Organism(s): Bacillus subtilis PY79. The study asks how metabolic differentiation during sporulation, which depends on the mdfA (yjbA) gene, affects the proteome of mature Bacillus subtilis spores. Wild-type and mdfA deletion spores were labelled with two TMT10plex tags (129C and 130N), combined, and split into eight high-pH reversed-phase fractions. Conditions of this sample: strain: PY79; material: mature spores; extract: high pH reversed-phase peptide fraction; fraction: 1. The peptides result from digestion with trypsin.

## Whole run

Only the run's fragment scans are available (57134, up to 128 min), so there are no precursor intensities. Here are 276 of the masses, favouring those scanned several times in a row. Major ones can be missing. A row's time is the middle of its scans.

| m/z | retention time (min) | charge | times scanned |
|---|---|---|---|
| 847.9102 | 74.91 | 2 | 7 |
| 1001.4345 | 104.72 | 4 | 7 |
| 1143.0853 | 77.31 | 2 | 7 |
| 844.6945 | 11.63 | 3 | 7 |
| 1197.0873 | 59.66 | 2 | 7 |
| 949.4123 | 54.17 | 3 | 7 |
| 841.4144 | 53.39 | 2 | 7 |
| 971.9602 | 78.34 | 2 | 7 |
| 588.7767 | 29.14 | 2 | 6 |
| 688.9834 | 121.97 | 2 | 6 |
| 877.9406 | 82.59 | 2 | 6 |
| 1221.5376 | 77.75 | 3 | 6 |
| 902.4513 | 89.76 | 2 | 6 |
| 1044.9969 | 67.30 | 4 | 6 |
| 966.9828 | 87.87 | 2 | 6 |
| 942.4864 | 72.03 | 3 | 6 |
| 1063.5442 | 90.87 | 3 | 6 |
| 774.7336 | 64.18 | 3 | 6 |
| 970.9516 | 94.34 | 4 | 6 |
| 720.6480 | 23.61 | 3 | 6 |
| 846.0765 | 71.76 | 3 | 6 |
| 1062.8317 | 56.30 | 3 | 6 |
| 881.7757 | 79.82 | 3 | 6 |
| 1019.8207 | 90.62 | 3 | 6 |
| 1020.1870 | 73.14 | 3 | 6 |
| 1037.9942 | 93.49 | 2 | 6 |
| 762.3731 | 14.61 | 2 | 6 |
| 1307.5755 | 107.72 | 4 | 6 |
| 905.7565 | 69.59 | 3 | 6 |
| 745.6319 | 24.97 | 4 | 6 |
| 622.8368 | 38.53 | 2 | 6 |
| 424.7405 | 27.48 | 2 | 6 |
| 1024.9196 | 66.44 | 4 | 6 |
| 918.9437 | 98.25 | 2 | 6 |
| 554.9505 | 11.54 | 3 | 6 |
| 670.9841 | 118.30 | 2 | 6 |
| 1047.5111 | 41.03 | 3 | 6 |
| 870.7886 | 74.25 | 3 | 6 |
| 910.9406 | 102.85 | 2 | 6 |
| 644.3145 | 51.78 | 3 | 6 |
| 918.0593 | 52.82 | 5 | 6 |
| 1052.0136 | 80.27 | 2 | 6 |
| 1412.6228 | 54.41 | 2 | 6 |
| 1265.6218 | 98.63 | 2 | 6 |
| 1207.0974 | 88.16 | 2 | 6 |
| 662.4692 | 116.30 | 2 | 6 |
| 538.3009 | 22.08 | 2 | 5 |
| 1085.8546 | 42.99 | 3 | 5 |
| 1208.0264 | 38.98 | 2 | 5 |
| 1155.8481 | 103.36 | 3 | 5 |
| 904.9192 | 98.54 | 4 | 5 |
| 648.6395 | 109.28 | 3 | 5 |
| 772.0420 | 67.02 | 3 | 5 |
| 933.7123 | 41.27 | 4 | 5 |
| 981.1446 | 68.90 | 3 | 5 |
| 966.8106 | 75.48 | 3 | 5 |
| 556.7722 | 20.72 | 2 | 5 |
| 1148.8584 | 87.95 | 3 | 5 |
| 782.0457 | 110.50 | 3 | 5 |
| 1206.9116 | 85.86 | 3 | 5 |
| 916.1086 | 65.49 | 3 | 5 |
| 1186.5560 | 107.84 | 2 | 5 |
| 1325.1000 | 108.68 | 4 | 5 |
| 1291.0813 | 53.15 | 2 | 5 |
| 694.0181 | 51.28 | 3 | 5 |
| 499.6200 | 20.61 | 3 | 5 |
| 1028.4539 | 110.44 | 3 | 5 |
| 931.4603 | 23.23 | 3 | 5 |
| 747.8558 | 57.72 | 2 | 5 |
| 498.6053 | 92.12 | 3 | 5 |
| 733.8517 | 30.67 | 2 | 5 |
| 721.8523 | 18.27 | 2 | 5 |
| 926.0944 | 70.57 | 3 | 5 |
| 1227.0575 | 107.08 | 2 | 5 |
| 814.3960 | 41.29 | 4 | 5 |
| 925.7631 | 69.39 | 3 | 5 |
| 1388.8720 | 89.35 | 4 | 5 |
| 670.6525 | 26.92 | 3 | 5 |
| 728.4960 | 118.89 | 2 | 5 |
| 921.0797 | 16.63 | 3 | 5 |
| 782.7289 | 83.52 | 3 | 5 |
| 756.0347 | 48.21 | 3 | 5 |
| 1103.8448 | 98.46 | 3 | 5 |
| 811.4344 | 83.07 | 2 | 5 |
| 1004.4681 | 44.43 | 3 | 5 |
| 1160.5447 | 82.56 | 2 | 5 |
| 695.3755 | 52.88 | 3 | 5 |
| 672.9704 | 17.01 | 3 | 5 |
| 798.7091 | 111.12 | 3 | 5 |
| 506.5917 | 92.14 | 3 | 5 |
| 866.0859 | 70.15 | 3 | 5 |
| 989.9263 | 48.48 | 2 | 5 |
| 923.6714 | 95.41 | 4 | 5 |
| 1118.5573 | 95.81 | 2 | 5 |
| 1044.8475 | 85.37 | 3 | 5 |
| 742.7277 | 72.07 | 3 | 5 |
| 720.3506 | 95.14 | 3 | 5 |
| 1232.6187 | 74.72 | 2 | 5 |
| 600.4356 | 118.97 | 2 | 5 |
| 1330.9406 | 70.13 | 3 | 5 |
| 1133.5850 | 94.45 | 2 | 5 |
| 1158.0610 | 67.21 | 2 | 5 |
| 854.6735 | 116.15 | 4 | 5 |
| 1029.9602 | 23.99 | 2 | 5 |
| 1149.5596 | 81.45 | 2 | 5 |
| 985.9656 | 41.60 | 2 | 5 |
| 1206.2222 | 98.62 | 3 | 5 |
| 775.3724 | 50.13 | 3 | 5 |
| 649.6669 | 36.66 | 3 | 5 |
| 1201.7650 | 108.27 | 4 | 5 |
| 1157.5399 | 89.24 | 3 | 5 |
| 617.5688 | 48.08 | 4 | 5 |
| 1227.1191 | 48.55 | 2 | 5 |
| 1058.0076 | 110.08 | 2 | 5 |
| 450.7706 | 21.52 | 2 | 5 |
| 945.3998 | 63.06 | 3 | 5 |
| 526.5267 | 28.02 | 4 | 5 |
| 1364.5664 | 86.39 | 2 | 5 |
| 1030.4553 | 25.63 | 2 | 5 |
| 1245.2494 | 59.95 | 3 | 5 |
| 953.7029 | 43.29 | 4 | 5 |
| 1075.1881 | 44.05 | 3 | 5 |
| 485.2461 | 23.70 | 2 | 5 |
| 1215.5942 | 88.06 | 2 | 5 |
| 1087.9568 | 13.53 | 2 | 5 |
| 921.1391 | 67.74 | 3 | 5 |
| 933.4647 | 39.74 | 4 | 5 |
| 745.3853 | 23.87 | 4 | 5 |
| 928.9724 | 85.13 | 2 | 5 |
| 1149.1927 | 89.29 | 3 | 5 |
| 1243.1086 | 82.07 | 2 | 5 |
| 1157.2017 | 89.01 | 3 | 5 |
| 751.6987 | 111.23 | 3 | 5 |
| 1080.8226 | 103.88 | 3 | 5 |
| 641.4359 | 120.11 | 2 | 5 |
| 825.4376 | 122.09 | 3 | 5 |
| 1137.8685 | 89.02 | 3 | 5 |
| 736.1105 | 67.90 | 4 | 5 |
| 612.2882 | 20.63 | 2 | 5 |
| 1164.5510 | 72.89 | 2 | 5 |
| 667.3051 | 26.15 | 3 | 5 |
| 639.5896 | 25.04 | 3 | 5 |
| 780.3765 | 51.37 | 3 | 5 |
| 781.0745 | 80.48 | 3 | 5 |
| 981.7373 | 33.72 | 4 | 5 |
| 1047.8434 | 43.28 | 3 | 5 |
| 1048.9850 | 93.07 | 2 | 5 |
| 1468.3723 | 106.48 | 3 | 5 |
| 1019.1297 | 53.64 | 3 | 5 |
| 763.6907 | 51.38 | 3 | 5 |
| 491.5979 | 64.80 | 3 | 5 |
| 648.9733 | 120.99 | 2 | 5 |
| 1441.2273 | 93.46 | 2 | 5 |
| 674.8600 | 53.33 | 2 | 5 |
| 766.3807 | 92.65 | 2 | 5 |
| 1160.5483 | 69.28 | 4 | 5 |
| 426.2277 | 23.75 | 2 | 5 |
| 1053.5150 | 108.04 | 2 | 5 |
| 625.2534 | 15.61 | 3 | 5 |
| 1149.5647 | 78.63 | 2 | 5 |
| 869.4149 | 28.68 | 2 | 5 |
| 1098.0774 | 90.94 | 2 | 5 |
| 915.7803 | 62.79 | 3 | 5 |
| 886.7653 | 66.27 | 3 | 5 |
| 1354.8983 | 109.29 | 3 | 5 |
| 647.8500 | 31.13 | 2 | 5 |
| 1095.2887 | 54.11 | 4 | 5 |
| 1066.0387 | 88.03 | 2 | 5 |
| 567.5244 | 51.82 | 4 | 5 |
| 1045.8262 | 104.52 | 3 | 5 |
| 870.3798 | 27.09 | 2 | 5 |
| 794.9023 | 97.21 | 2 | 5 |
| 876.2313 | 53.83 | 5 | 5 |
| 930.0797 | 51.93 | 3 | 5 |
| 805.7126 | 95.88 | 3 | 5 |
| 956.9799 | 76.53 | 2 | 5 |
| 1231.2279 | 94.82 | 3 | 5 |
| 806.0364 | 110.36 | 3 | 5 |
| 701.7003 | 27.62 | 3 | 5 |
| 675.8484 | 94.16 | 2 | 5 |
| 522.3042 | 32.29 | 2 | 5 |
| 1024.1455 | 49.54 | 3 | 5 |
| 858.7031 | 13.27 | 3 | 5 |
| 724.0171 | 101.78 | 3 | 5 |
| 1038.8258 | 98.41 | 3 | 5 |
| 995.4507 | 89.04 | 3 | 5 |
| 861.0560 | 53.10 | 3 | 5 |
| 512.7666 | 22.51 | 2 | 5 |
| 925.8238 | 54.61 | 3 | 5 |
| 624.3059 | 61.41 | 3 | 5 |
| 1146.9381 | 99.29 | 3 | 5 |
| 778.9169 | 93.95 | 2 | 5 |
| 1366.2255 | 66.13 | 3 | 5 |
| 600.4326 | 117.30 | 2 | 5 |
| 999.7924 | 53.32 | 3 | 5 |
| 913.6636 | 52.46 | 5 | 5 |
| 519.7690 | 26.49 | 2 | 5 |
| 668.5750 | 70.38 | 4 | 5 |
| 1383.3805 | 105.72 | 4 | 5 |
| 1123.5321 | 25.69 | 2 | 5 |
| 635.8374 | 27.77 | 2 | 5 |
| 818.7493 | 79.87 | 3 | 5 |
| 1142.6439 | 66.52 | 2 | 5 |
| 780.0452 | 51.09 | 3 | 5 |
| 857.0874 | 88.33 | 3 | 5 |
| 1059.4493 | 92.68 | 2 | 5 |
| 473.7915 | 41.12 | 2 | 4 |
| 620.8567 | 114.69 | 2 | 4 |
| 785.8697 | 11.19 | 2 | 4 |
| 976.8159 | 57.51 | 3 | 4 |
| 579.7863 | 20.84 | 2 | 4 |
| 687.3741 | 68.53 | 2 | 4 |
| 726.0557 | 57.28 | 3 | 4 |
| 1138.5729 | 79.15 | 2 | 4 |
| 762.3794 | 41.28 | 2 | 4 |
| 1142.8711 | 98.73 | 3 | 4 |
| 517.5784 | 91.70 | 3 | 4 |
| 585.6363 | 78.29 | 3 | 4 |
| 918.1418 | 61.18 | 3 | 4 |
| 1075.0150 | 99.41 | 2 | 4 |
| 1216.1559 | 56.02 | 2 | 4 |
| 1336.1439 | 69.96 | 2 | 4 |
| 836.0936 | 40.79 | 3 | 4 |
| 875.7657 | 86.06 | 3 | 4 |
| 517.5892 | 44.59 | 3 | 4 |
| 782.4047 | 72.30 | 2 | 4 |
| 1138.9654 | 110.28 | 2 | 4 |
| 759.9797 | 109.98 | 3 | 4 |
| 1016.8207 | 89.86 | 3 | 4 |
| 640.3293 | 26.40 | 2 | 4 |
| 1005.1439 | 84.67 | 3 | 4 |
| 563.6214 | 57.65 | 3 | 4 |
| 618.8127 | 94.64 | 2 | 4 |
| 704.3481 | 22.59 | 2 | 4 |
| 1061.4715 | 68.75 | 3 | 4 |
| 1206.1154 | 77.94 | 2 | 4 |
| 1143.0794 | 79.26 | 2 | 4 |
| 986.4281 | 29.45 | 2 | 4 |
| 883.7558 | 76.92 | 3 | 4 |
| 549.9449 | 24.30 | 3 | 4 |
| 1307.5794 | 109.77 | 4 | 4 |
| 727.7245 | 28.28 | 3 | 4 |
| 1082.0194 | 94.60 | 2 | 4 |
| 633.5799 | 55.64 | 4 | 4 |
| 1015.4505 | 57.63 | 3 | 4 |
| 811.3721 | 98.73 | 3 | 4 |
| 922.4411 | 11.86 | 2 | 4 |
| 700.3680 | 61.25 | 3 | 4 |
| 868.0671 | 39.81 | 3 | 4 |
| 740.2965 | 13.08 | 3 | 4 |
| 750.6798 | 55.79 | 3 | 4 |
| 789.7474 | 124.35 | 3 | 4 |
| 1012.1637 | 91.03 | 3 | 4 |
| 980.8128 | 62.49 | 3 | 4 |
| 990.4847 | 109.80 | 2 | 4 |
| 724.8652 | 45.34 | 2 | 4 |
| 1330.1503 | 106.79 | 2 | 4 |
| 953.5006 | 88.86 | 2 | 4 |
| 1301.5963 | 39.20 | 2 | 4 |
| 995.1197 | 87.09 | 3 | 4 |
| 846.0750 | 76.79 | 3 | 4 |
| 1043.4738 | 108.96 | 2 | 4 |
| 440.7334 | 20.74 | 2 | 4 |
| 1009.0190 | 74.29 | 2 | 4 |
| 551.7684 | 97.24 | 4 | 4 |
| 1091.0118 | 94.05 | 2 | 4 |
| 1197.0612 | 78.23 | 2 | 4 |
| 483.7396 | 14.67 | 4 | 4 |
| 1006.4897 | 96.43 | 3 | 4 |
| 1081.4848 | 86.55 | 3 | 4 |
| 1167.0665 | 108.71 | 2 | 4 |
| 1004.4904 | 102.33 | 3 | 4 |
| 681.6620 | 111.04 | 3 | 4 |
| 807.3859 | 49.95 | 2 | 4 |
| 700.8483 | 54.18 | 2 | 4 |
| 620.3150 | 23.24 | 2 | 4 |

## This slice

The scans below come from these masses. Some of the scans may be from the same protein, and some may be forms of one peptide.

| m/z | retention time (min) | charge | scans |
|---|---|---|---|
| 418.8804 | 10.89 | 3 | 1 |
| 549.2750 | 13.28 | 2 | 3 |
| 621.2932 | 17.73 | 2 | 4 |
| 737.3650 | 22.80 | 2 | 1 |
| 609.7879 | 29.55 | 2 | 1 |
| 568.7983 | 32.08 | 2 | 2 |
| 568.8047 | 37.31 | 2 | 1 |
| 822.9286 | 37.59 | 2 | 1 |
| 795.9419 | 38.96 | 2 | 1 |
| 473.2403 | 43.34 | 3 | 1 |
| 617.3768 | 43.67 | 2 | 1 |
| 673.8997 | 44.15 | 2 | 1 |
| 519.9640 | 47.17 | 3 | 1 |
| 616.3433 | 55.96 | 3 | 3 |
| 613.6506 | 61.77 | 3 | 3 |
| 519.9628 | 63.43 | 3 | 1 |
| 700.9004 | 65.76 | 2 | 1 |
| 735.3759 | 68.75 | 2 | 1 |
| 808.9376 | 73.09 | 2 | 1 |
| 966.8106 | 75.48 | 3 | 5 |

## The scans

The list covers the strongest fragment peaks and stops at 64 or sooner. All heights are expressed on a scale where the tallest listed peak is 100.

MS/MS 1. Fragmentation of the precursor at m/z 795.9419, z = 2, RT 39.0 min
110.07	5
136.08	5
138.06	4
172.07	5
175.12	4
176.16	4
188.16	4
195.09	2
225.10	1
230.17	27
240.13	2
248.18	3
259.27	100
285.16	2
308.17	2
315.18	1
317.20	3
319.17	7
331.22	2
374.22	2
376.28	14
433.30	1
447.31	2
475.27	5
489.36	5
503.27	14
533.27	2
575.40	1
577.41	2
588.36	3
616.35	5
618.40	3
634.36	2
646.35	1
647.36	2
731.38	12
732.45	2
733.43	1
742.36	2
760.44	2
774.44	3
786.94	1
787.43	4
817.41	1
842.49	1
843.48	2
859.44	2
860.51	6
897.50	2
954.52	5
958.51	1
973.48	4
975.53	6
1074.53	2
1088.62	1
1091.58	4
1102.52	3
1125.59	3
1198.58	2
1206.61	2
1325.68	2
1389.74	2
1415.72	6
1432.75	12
Candidate peptides:
1. [TMT6plex]-SGEIN[Deamidated]QNELK[TMT6plex], probability 99%
Ions assigned:
230.17: tag ion
317.20: b(1)
374.22: b(2)
376.28: y(1)
475.27: a(3)
489.36: y(2)
503.27: b(3)
588.36: a(4)
616.35: b(4)
618.40: y(3)
731.38: b(5)
732.45: y(4)
786.94: p-H2O++
787.43: p-NH3++
842.49: y(5)-H2O
843.48: y(5)-NH3
859.44: b(6)
860.51: y(5)
958.51: y(6)-NH3
973.48: b(7)
975.53: y(6)
1074.53: a(8)
1088.62: y(7)
1102.52: b(8)
1198.58: b(9)-NH3

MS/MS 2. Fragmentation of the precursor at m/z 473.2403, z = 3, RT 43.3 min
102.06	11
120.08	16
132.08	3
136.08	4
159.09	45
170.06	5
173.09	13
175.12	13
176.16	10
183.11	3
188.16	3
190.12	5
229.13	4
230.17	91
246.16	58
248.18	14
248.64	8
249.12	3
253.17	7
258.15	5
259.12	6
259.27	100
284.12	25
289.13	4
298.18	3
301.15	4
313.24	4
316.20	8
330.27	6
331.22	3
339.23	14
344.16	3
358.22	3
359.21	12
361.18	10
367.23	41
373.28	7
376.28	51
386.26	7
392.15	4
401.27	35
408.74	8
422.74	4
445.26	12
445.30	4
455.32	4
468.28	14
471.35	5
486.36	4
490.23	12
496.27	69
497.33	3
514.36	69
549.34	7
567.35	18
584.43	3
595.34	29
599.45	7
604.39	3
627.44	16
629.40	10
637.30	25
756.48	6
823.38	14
Candidate peptides:
1. [TMT6plex]-HEVWFEDAR, probability 99%
Ions assigned:
102.06: Imm-E
120.08: Imm-F
159.09: Imm-W
175.12: y(1)
229.13: y(2)-NH3
230.17: tag ion
246.16: y(2)
248.64: b(2)++
298.18: b(3)++
339.23: a(1)
344.16: y(3)-NH3
361.18: y(3)
367.23: b(1)
392.15: internal FED
468.28: a(2)
490.23: y(4)
496.27: b(2)
567.35: a(3)
595.34: b(3)
637.30: y(5)
823.38: y(6)

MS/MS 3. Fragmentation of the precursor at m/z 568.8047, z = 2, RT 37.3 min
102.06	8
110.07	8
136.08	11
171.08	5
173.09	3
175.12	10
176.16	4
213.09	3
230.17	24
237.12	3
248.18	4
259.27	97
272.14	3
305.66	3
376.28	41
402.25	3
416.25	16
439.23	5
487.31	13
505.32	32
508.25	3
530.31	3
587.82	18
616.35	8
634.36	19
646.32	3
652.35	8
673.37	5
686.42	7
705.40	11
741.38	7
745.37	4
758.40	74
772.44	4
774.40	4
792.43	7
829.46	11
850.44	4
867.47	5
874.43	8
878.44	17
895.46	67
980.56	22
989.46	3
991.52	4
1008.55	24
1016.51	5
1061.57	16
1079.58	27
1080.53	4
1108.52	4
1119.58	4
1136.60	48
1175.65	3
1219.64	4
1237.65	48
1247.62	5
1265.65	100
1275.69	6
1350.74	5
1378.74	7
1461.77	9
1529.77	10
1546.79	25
Candidate peptides: not identified

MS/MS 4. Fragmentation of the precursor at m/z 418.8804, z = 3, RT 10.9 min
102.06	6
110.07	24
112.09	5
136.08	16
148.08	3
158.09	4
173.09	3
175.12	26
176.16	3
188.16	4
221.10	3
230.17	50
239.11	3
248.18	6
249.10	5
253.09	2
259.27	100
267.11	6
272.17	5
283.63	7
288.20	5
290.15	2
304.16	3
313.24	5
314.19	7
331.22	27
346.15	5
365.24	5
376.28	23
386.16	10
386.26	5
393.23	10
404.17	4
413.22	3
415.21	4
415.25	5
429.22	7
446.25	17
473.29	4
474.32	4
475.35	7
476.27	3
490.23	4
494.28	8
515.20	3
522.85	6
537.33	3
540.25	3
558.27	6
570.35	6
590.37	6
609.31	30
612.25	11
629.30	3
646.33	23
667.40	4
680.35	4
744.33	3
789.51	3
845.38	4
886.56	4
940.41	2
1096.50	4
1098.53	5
Candidate peptides:
1. [TMT6plex]-YTDAEN[Deamidated]RR, probability 99%
Ions assigned:
102.06: Imm-E
112.09: Imm-R-NH3
136.08: Imm-Y
158.09: y(1)-NH3
175.12: y(1)
230.17: tag ion
314.19: y(2)-NH3
331.22: y(2)
365.24: a(1)
393.23: b(1)
429.22: y(3)-NH3
446.25: y(3)
476.27: b(2)-H2O
494.28: b(2)
558.27: y(4)-NH3
609.31: b(3)
629.30: y(5)-NH3
646.33: y(5)
680.35: b(4)
744.33: y(6)-NH3
845.38: y(7)-NH3

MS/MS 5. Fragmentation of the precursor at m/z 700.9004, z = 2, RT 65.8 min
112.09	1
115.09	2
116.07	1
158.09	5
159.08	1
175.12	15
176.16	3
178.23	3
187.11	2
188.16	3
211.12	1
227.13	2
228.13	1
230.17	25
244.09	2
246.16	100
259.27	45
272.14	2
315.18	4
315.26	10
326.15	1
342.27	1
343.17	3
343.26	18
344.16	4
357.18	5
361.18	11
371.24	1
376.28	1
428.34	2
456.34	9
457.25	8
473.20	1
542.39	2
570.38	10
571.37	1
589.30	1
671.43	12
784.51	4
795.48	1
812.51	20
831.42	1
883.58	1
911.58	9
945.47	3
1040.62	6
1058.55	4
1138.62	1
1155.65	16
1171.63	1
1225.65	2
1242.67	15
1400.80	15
Candidate peptides:
1. [TMT6plex]-LLNEIVEN[Deamidated]AR, probability 99%
Ions assigned:
112.09: Imm-R-NH3
158.09: y(1)-NH3
175.12: y(1)
228.13: internal LN
230.17: tag ion
244.09: internal NE
246.16: y(2)
315.26: a(1)
343.17: y(3)-H2O
343.26: b(1)
344.16: y(3)-NH3
357.18: internal LNE
361.18: y(3)
428.34: a(2)
456.34: b(2)
473.20: y(4)-NH3
542.39: a(3)
570.38: b(3)
589.30: y(5)
784.51: a(5)
795.48: b(5)-NH3
812.51: b(5)
831.42: y(7)
883.58: a(6)
911.58: b(6)
945.47: y(8)
1040.62: b(7)
1058.55: y(9)
1138.62: b(8)-NH3
1155.65: b(8)
1400.80: p

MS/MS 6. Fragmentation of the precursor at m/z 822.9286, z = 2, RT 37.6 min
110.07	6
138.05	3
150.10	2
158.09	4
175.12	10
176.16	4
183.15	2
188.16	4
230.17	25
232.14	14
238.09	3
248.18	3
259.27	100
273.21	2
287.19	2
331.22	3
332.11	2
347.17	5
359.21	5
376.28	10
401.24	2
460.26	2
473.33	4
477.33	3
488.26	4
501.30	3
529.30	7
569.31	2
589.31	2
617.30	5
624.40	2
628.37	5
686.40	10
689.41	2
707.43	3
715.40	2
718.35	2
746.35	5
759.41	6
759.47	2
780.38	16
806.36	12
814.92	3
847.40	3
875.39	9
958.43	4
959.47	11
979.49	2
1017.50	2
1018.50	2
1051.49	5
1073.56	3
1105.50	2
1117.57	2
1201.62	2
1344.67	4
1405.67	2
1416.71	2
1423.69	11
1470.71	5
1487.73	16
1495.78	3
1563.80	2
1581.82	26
Candidate peptides:
1. [TMT6plex]-GNQVSEN[Deamidated]LQQAAR, probability 80%
Ions assigned:
158.09: y(1)-NH3
175.12: y(1)
230.17: tag ion
287.19: b(1)
401.24: b(2)
501.30: a(3)
529.30: b(3)
628.37: b(4)
686.40: y(6)
715.40: b(5)
959.47: b(7)
1017.50: y(9)
1018.50: y(9) isotope

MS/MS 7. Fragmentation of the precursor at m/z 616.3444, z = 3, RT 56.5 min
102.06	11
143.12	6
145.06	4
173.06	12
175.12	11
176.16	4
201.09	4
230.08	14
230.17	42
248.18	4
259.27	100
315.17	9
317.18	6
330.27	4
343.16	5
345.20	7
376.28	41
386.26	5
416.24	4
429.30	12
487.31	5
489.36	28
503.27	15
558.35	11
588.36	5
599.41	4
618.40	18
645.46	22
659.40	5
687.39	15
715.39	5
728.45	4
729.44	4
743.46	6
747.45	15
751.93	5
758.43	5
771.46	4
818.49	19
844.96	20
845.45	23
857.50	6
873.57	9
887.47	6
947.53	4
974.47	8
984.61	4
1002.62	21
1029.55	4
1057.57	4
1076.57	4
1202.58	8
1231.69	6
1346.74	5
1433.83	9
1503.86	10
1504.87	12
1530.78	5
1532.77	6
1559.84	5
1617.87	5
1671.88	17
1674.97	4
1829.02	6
Candidate peptides:
1. [TMT6plex]-DASINDEIDK[TMT6plex]LR, probability 99%
Ions assigned:
102.06: Imm-E
175.12: y(1)
230.17: tag ion
345.20: b(1)
416.24: b(2)
503.27: b(3)
645.46: y(3)
743.46: y(4)-NH3
751.93: y(11)++
873.57: y(5)
974.47: b(7)
984.61: y(6)-H2O
1002.62: y(6)
1202.58: b(9)
1231.69: y(8)
1559.84: b(10)

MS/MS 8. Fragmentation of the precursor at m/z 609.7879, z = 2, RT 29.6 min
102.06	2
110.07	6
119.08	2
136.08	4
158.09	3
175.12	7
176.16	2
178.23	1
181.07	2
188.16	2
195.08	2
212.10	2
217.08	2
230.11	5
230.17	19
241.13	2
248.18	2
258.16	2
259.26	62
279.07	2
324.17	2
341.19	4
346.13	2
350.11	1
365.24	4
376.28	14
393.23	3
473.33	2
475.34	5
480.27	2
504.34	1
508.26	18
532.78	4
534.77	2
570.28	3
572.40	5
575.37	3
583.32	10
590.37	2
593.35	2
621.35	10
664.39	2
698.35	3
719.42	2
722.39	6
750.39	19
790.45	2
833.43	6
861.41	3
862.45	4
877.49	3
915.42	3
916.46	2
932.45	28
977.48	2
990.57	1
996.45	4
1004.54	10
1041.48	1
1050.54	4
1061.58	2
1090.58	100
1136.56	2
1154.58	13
Candidate peptides:
1. [TMT6plex]-YDLEM[Oxidation]M[Oxidation]R, probability 99%
Ions assigned:
102.06: Imm-E
136.08: Imm-Y
158.09: y(1)-NH3
175.12: y(1)
230.17: tag ion
258.16: y(2)-CH4SO
365.24: a(1)
393.23: b(1)
480.27: a(2)
508.26: b(2)
593.35: a(3)
621.35: b(3)
722.39: a(4)
750.39: b(4)
833.43: b(5)-CH4SO

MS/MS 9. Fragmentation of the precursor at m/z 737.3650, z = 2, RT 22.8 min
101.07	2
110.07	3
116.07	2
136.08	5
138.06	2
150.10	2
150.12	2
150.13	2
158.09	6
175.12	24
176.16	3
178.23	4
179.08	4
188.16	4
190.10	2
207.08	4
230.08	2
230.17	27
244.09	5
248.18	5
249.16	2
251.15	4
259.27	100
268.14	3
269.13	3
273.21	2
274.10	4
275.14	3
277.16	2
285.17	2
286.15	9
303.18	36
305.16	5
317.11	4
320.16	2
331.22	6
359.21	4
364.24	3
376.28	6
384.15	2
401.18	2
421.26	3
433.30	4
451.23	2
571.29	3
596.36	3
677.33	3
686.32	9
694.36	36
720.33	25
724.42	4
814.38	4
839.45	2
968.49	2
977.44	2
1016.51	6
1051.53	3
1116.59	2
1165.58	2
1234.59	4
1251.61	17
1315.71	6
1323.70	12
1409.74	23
Candidate peptides:
1. [TMT6plex]-EM[Oxidation]EDQYGK[TMT6plex], probability 90%
Ions assigned:
101.07: Imm-Q
136.08: Imm-Y
230.17: tag ion
331.22: a(1)
359.21: b(1)
376.28: y(1)
433.30: y(2)
571.29: b(3)-CH4SO
596.36: y(3)
686.32: b(4)-CH4SO
724.42: y(4)
814.38: b(5)-CH4SO
839.45: y(5)
968.49: y(6)
977.44: b(6)-CH4SO
1051.53: y(7)-CH4SO

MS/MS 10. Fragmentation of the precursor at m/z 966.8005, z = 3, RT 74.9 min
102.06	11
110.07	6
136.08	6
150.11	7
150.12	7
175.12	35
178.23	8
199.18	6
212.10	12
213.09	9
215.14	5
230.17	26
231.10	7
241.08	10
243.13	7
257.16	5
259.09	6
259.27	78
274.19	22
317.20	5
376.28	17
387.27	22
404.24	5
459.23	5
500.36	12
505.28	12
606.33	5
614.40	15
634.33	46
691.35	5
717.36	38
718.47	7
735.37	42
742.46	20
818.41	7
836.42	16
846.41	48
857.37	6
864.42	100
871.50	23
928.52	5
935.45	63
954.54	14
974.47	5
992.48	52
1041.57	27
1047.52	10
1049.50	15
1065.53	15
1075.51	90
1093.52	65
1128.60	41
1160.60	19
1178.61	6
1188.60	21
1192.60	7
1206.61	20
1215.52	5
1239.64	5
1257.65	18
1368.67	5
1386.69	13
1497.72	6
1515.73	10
Candidate peptides:
1. [TMT6plex]-SSTETEAGTLIEEESSM[Oxidation]EQNLIVR, probability 90%
Ions assigned:
102.06: Imm-E
175.12: y(1)
213.09: internal TE-H2O
215.14: internal TL
230.17: tag ion
231.10: internal TE
241.08: internal EE-H2O
243.13: internal IE
257.16: y(2)-NH3
259.09: internal EE
274.19: y(2)
317.20: b(1)
387.27: y(3)
404.24: b(2)
500.36: y(4)
505.28: b(3)
606.33: a(4)
614.40: y(5)
634.33: b(4)
717.36: b(5)-H2O
735.37: b(5)
742.46: y(6)
836.42: a(6)
846.41: b(6)-H2O
864.42: b(6)
871.50: y(7)
935.45: b(7)
954.54: y(8)-CH4SO
974.47: b(8)-H2O
992.48: b(8)
1041.57: y(9)-CH4SO
1065.53: a(9)
1075.51: b(9)-H2O
1093.52: b(9)
1128.60: y(10)-CH4SO
1178.61: a(10)
1188.60: b(10)-H2O
1192.60: y(10)
1206.61: b(10)
1257.65: y(11)-CH4SO
1386.69: y(12)-CH4SO
1515.73: y(13)-CH4SO

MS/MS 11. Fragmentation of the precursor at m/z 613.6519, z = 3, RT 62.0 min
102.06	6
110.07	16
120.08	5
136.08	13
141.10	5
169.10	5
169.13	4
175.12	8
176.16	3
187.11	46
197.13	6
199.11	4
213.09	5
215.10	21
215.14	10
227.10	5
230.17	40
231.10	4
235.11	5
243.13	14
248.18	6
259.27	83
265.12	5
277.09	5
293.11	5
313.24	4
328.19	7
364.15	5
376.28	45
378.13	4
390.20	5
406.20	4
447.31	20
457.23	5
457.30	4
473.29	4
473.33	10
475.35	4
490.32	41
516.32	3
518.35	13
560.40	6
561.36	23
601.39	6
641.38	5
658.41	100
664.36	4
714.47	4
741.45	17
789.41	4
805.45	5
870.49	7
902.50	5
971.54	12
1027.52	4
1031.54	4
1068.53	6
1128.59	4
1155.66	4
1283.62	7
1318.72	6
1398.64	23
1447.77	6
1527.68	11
Candidate peptides:
1. DVIEYALTEM[Oxidation]PANK[TMT6plex], probability 99%
Ions assigned:
102.06: Imm-E
136.08: Imm-Y
141.10: internal PA-CO
169.10: internal PA
187.11: a(2)
197.13: internal LT-H2O
213.09: internal TE-H2O
215.10: b(2)
215.14: internal LT
230.17: tag ion
231.10: internal TE
235.11: internal YA
243.13: internal IE
265.12: internal EY-CO
277.09: internal EM[Oxidation]
293.11: internal EY
328.19: b(3)
364.15: internal EYA
376.28: y(1)
378.13: internal TEM[Oxidation]
406.20: internal IEY
457.23: b(4)
473.29: y(2)-NH3
490.32: y(2)
561.36: y(3)
641.38: y(4)-NH3
658.41: y(4)
741.45: y(5)-CH4SO
805.45: y(5)
870.49: y(6)-CH4SO
971.54: y(7)-CH4SO
1155.66: y(9)-CH4SO
1318.72: y(10)-CH4SO
1447.77: y(11)-CH4SO

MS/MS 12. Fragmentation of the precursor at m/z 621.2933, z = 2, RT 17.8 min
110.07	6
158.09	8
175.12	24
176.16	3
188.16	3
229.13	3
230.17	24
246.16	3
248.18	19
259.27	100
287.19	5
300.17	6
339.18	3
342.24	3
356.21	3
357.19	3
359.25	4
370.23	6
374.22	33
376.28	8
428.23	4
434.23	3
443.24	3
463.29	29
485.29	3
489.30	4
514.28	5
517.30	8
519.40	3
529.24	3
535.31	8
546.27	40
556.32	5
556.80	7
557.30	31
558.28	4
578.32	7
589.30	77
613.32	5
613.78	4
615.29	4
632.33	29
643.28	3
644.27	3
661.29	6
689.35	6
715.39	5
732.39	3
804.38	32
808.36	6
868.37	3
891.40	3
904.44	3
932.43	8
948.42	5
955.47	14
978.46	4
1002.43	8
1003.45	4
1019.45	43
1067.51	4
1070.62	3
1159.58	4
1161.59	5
Candidate peptides:
1. [TMT6plex]-GM[Oxidation]FN[Deamidated]GDQAR, probability 99%
Ions assigned:
158.09: y(1)-NH3
175.12: y(1)
229.13: y(2)-NH3
230.17: tag ion
246.16: y(2)
287.19: b(1)
356.21: y(3)-H2O
357.19: y(3)-NH3
370.23: b(2)-CH4SO
374.22: y(3)
434.23: b(2)
517.30: b(3)-CH4SO
529.24: y(5)-NH3
546.27: y(5)
589.30: p-CH4SO++
632.33: b(4)-CH4SO
643.28: y(6)-H2O
644.27: y(6)-NH3
661.29: y(6)
689.35: b(5)-CH4SO
804.38: b(6)-CH4SO
808.36: y(7)
868.37: b(6)
891.40: y(8)-CH4SO
932.43: b(7)-CH4SO

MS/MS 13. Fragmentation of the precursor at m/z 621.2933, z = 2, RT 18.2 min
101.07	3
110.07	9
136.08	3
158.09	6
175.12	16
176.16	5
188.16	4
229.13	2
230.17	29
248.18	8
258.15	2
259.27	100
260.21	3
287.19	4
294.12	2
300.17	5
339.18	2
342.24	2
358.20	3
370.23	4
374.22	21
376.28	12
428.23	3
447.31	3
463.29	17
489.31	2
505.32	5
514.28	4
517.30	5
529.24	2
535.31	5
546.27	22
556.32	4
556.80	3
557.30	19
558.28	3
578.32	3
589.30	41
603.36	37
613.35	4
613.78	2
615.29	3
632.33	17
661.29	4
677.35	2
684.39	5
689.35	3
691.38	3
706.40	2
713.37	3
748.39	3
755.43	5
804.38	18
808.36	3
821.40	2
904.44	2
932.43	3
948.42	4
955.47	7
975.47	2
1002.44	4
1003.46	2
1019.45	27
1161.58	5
The same precursor as scan 12 and at about the same time. Recurring here: that scan's b(1), y(1), y(3), y(5), y(6) and y(7).
Candidate peptides:
1. [TMT6plex]-GM[Oxidation]FN[Deamidated]GDQAR, probability 85%
Ions assigned:
101.07: Imm-Q
158.09: y(1)-NH3
175.12: y(1)
229.13: y(2)-NH3
230.17: tag ion
287.19: b(1)
370.23: b(2)-CH4SO
374.22: y(3)
517.30: b(3)-CH4SO
529.24: y(5)-NH3
546.27: y(5)
589.30: p-CH4SO++
632.33: b(4)-CH4SO
661.29: y(6)
689.35: b(5)-CH4SO
804.38: b(6)-CH4SO
808.36: y(7)
932.43: b(7)-CH4SO

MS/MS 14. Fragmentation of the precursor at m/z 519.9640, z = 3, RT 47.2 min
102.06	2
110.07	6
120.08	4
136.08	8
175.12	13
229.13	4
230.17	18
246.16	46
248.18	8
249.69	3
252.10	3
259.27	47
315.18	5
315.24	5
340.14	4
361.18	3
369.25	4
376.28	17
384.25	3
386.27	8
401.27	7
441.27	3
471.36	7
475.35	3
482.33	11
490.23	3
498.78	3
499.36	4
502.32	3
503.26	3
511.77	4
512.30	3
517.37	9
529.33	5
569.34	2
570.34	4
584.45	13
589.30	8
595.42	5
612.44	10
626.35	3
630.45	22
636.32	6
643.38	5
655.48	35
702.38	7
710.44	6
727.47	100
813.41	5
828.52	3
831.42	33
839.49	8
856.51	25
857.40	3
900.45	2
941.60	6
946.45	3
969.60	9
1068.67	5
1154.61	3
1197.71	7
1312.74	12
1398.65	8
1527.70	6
Compared with scan 5, the neutral mass is about 157.08 Da heavier. The peaks in common include that scan's y(1), y(2), y(3), y(5) and y(7). Shifted by that mass: scan 5's b(3) to 727.47 (b(4) here), b(5) to 969.60 (b(6) here), b(6) to 1068.67 (b(7) here), b(7) to 1197.71 (b(8) here), b(8) to 1312.74 (b(9) here).
Candidate peptides:
1. [TMT6plex]-RLLN[Deamidated]EIVEN[Deamidated]AR, probability 99%
Ions assigned:
102.06: Imm-E
175.12: y(1)
229.13: y(2)-NH3
230.17: tag ion
246.16: y(2)
361.18: y(3)
386.27: b(1)
471.36: a(2)
482.33: b(2)-NH3
490.23: y(4)
499.36: b(2)
584.45: a(3)
589.30: y(5)
595.42: b(3)-NH3
612.44: b(3)
702.38: y(6)
710.44: b(4)-NH3
727.47: b(4)
813.41: y(7)-H2O
828.52: a(5)
831.42: y(7)
839.49: b(5)-NH3
856.51: b(5)
941.60: a(6)
946.45: y(8)
969.60: b(6)
1068.67: b(7)
1154.61: y(10)-H2O
1197.71: b(8)
1312.74: b(9)

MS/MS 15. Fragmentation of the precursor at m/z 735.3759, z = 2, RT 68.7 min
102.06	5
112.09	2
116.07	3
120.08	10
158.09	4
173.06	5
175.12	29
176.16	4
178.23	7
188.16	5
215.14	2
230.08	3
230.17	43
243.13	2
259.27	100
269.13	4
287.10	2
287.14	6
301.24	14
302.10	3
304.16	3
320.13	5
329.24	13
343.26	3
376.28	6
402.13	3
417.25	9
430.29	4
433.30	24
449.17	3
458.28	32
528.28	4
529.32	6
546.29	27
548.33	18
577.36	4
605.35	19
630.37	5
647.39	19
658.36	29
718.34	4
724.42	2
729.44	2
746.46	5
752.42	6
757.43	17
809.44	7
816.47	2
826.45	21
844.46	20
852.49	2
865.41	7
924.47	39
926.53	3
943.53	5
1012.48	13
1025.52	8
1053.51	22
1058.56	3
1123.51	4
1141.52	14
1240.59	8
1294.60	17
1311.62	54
Candidate peptides:
1. [TMT6plex]-VEFFGDEIER, probability 99%
Ions assigned:
102.06: Imm-E
112.09: Imm-R-NH3
120.08: Imm-F
158.09: y(1)-NH3
175.12: y(1)
230.17: tag ion
287.14: y(2)-NH3
301.24: a(1)
302.10: internal GDE
304.16: y(2)
320.13: internal FGD
329.24: b(1)
417.25: y(3)
430.29: a(2)
449.17: internal FGDE
458.28: b(2)
528.28: y(4)-H2O
546.29: y(4)
577.36: a(3)
605.35: b(3)
718.34: y(6)
724.42: a(4)
752.42: b(4)
809.44: b(5)
865.41: y(7)
924.47: b(6)
1012.48: y(8)
1025.52: a(7)
1053.51: b(7)
1123.51: y(9)-H2O
1141.52: y(9)

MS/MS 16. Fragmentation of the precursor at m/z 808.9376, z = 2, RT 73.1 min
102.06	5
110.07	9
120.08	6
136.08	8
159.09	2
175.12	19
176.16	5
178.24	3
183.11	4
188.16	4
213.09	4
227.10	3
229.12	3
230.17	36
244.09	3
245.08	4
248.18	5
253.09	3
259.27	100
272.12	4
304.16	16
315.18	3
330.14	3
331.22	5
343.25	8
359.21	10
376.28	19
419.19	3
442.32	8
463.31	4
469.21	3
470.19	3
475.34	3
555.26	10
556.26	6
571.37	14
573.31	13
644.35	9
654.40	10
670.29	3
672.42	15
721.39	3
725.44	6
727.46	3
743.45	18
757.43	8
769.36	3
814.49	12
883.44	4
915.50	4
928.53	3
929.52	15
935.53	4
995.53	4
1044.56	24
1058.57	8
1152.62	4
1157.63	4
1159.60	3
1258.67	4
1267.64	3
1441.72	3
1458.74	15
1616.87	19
Candidate peptides:
1. [TMT6plex]-EVDALTGEILGDR, probability 99%
Ions assigned:
102.06: Imm-E
175.12: y(1)
230.17: tag ion
330.14: y(3)-NH3
331.22: a(1)
359.21: b(1)
573.31: b(3)
644.35: b(4)
757.43: b(5)
915.50: b(7)
1044.56: y(10)
1157.63: b(9)
1159.60: y(11)
1258.67: y(12)
1616.87: p

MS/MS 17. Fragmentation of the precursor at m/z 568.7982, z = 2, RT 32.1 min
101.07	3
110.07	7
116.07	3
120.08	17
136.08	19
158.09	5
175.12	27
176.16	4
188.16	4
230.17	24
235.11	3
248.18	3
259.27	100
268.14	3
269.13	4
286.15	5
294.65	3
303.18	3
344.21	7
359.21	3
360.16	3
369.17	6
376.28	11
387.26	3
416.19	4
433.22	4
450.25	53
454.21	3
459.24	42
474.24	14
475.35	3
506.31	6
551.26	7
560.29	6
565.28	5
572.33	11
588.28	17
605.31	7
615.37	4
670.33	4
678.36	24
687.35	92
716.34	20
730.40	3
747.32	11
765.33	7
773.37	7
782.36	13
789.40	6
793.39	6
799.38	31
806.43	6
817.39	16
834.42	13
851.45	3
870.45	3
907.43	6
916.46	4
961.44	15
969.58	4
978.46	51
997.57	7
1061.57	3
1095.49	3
Candidate peptides:
1. [TMT6plex]-NDIDFQR, probability 99%
Ions assigned:
101.07: Imm-Q
120.08: Imm-F
158.09: y(1)-NH3
175.12: y(1)
230.17: tag ion
286.15: y(2)-NH3
303.18: y(2)
344.21: b(1)
433.22: y(3)-NH3
450.25: y(3)
459.24: b(2)
560.29: p-NH3++
565.28: y(4)
572.33: b(3)
670.33: b(4)-NH3
678.36: y(5)
687.35: b(4)
793.39: y(6)
806.43: a(5)
817.39: b(5)-NH3
834.42: b(5)

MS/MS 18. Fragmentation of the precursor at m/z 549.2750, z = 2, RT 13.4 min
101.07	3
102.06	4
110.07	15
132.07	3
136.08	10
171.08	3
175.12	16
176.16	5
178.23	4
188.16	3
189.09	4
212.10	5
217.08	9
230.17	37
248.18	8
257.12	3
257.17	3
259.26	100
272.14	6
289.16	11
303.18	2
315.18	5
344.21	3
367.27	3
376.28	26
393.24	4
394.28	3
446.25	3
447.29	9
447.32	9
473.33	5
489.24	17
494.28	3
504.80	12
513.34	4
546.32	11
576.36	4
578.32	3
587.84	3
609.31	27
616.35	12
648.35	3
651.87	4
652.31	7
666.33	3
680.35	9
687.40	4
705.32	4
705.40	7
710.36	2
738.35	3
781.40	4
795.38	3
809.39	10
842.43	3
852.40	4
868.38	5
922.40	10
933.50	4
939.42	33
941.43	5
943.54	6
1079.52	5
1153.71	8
Against scan 4, this peptide measures about 157.08 Da lighter. The peaks in common include scan 4's b(1), b(2), b(3), b(4) and y(1). Moved by the same mass: scan 4's y(3) to 289.16 (y(2) here), y(5) to 489.24 (y(4) here).
Candidate peptides:
1. [TMT6plex]-YTDAENR, probability 99%
Ions assigned:
102.06: Imm-E
136.08: Imm-Y
175.12: y(1)
230.17: tag ion
272.14: y(2)-NH3
289.16: y(2)
393.24: b(1)
489.24: y(4)
494.28: b(2)
609.31: b(3)
680.35: b(4)
705.32: y(6)
781.40: a(5)
809.39: b(5)

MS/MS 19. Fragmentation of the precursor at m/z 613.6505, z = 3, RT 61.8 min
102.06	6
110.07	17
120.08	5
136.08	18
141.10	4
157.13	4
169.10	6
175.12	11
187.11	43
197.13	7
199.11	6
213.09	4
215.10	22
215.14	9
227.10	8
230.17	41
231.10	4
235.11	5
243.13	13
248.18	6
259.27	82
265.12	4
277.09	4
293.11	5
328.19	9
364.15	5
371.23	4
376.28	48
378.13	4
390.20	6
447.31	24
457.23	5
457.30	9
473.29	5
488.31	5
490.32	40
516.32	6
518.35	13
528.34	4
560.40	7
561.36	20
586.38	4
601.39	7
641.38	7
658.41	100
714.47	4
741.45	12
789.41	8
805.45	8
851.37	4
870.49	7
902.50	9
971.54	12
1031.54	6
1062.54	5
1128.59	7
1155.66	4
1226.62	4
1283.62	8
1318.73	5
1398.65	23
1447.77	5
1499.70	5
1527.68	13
Same precursor as scan 11 and at about the same time. Shared peaks include that scan's b(2), b(3), b(4), y(1), y(2), y(3), y(4) and y(5).
Candidate peptides:
1. DVIEYALTEM[Oxidation]PANK[TMT6plex], probability 99%
Ions assigned:
102.06: Imm-E
136.08: Imm-Y
187.11: a(2)
215.10: b(2)
230.17: tag ion
328.19: b(3)
364.15: internal EYA
376.28: y(1)
378.13: internal TEM[Oxidation]
457.23: b(4)
473.29: y(2)-NH3
490.32: y(2)
561.36: y(3)
641.38: y(4)-NH3
658.41: y(4)
741.45: y(5)-CH4SO
805.45: y(5)
870.49: y(6)-CH4SO
971.54: y(7)-CH4SO
1155.66: y(9)-CH4SO
1318.73: y(10)-CH4SO
1447.77: y(11)-CH4SO

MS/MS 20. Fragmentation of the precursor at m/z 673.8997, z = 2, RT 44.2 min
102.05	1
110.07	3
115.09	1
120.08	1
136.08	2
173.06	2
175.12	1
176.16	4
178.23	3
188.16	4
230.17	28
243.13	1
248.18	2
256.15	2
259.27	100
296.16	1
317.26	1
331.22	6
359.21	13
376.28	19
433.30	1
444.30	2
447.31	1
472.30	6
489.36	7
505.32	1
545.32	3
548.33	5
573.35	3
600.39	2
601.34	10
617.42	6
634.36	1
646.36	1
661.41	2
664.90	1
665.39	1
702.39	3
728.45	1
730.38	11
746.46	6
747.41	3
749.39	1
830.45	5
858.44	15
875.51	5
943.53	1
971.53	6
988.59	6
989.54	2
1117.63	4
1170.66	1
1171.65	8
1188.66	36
Candidate peptides:
1. [TMT6plex]-ELEEQLK[TMT6plex], probability 99%
Ions assigned:
102.05: Imm-E
230.17: tag ion
331.22: a(1)
359.21: b(1)
376.28: y(1)
444.30: a(2)
472.30: b(2)
489.36: y(2)
573.35: a(3)
600.39: y(3)-NH3
601.34: b(3)
617.42: y(3)
664.90: p-H2O++
665.39: p-NH3++
702.39: a(4)
728.45: y(4)-H2O
730.38: b(4)
746.46: y(4)
830.45: a(5)
858.44: b(5)
875.51: y(5)
943.53: a(6)
971.53: b(6)
988.59: y(6)

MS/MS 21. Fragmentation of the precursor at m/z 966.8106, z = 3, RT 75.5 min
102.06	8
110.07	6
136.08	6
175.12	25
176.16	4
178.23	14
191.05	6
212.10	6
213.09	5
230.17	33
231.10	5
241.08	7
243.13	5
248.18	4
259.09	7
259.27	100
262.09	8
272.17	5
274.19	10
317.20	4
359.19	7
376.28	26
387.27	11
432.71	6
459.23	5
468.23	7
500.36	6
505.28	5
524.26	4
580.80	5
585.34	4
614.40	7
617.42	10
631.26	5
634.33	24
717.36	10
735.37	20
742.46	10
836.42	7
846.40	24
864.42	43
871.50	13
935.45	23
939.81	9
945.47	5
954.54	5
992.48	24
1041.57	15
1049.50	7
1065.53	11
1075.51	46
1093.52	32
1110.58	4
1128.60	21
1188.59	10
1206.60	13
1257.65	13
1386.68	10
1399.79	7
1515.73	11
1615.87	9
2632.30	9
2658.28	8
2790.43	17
Same precursor as scan 10. Recurring here: that scan's b(10), y(1), y(2), y(3), y(4), y(5), y(6) and y(7).
Candidate peptides:
1. [TMT6plex]-SSTETEAGTLIEEESSM[Oxidation]EQNLIVR, probability 99%
Ions assigned:
102.06: Imm-E
175.12: y(1)
213.09: internal TE-H2O
230.17: tag ion
231.10: internal TE
241.08: internal EE-H2O
243.13: internal IE
259.09: internal EE
274.19: y(2)
317.20: b(1)
387.27: y(3)
500.36: y(4)
505.28: b(3)
614.40: y(5)
634.33: b(4)
717.36: b(5)-H2O
735.37: b(5)
742.46: y(6)
836.42: a(6)
846.40: b(6)-H2O
864.42: b(6)
871.50: y(7)
935.45: b(7)
945.47: y(16)-NH3++
954.54: y(8)-CH4SO
992.48: b(8)
1041.57: y(9)-CH4SO
1065.53: a(9)
1075.51: b(9)-H2O
1093.52: b(9)
1128.60: y(10)-CH4SO
1188.59: b(10)-H2O
1206.60: b(10)
1257.65: y(11)-CH4SO
1386.68: y(12)-CH4SO
1515.73: y(13)-CH4SO

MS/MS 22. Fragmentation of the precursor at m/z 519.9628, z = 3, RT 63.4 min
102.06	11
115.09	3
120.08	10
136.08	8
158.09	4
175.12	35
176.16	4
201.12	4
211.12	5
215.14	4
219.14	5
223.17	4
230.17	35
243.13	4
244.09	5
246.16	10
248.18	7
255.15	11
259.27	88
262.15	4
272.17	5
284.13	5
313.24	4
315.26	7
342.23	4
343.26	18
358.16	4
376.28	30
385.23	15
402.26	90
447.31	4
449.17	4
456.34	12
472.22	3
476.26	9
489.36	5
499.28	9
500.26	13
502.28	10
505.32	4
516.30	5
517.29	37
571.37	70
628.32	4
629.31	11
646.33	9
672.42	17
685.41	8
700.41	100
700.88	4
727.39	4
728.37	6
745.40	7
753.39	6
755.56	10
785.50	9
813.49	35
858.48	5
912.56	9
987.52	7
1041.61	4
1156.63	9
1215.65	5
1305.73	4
Compared with scan 5, the neutral mass is about 157.08 Da heavier. The peaks in common include scan 5's b(1), b(2) and y(1).
Candidate peptides:
1. [TMT6plex]-LLN[Deamidated]EIVEN[Deamidated]ARR, probability 99%
Ions assigned:
102.06: Imm-E
158.09: y(1)-NH3
175.12: y(1)
215.14: internal EI-CO
230.17: tag ion
243.13: internal EI
315.26: a(1)
343.26: b(1)
358.16: internal LN[Deamidated]E
385.23: y(3)-NH3
402.26: y(3)
456.34: b(2)
472.22: internal EN[Deamidated]AR
499.28: y(4)-H2O
500.26: y(4)-NH3
517.29: y(4)
571.37: b(3)
628.32: y(5)-H2O
629.31: y(5)-NH3
646.33: y(5)
672.42: a(4)
700.41: b(4)
727.39: y(6)-H2O
728.37: y(6)-NH3
745.40: y(6)
785.50: a(5)
813.49: b(5)
858.48: y(7)
912.56: b(6)
987.52: y(8)
1041.61: b(7)
1156.63: b(8)

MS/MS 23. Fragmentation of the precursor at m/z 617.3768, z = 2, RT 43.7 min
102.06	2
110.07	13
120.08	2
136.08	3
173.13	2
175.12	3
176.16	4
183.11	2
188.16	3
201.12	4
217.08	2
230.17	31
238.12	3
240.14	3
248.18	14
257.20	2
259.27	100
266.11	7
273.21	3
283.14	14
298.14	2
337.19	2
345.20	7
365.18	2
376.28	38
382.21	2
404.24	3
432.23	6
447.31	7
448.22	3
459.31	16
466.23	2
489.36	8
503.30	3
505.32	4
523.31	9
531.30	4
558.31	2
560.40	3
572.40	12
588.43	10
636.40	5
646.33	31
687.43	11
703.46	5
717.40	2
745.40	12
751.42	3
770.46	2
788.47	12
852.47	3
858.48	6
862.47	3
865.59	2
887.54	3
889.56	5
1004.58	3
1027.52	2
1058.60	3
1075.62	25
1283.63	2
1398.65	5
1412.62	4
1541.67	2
Candidate peptides:
1. [TMT6plex]-DSVDVIK[TMT6plex], probability 99%
Ions assigned:
230.17: tag ion
345.20: b(1)
376.28: y(1)
404.24: a(2)
432.23: b(2)
489.36: y(2)
503.30: a(3)
531.30: b(3)
588.43: y(3)
646.33: b(4)
703.46: y(4)
717.40: a(5)
745.40: b(5)
858.48: b(6)
889.56: y(6)

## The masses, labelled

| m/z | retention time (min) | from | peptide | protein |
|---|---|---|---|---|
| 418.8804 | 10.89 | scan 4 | [TMT6plex]-YTDAEN[Deamidated]RR | sleL |
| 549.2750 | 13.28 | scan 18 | [TMT6plex]-YTDAENR | sleL |
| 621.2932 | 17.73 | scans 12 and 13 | [TMT6plex]-GM[Oxidation]FN[Deamidated]GDQAR | uvrB |
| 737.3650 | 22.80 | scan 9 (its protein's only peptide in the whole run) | [TMT6plex]-EM[Oxidation]EDQYGK[TMT6plex] | yacD (rests on one peptide) |
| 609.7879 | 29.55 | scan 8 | [TMT6plex]-YDLEM[Oxidation]M[Oxidation]R | uvrB |
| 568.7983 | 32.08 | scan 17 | [TMT6plex]-NDIDFQR | uvrB |
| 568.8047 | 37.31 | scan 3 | unlabelled | - |
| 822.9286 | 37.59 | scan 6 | [TMT6plex]-GNQVSEN[Deamidated]LQQAAR (uncertain) | sleL, if the peptide is right |
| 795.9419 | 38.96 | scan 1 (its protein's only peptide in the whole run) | [TMT6plex]-SGEIN[Deamidated]QNELK[TMT6plex] | yrkA (rests on one peptide) |
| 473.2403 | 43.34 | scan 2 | [TMT6plex]-HEVWFEDAR | sleL |
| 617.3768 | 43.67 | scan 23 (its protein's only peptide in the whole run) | [TMT6plex]-DSVDVIK[TMT6plex] | ytiB (rests on one peptide) |
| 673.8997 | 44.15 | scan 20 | [TMT6plex]-ELEEQLK[TMT6plex] | uvrB |
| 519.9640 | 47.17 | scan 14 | [TMT6plex]-RLLN[Deamidated]EIVEN[Deamidated]AR | sleL |
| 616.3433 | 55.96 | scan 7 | [TMT6plex]-DASINDEIDK[TMT6plex]LR | uvrB |
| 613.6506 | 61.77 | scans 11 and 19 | DVIEYALTEM[Oxidation]PANK[TMT6plex] | sleL |
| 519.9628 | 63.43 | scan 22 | [TMT6plex]-LLN[Deamidated]EIVEN[Deamidated]ARR | sleL |
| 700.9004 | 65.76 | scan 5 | [TMT6plex]-LLNEIVEN[Deamidated]AR | sleL |
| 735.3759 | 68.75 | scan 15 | [TMT6plex]-VEFFGDEIER | uvrB |
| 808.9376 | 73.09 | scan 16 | [TMT6plex]-EVDALTGEILGDR | uvrB |
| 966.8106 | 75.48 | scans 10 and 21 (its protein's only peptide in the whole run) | [TMT6plex]-SSTETEAGTLIEEESSM[Oxidation]EQNLIVR | lysC (rests on one peptide) |

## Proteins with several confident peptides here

- Scans 2, 4, 5, 11, 14, 18, 19 and 22: 7 peptides of Cortical fragment-lytic enzyme (sleL, P37531). These scans cover residues 195-206, 302-315 and 370-386 of its 431 residues. Scan 6 may belong here too.
- Scans 7, 8, 12, 13, 15, 16, 17 and 20: 7 peptides of UvrABC system protein B (uvrB, P37954). These scans cover residues 112-123, 184-190, 214-223, 226-238, 266-272, 292-298 and 349-357 of its 661 residues.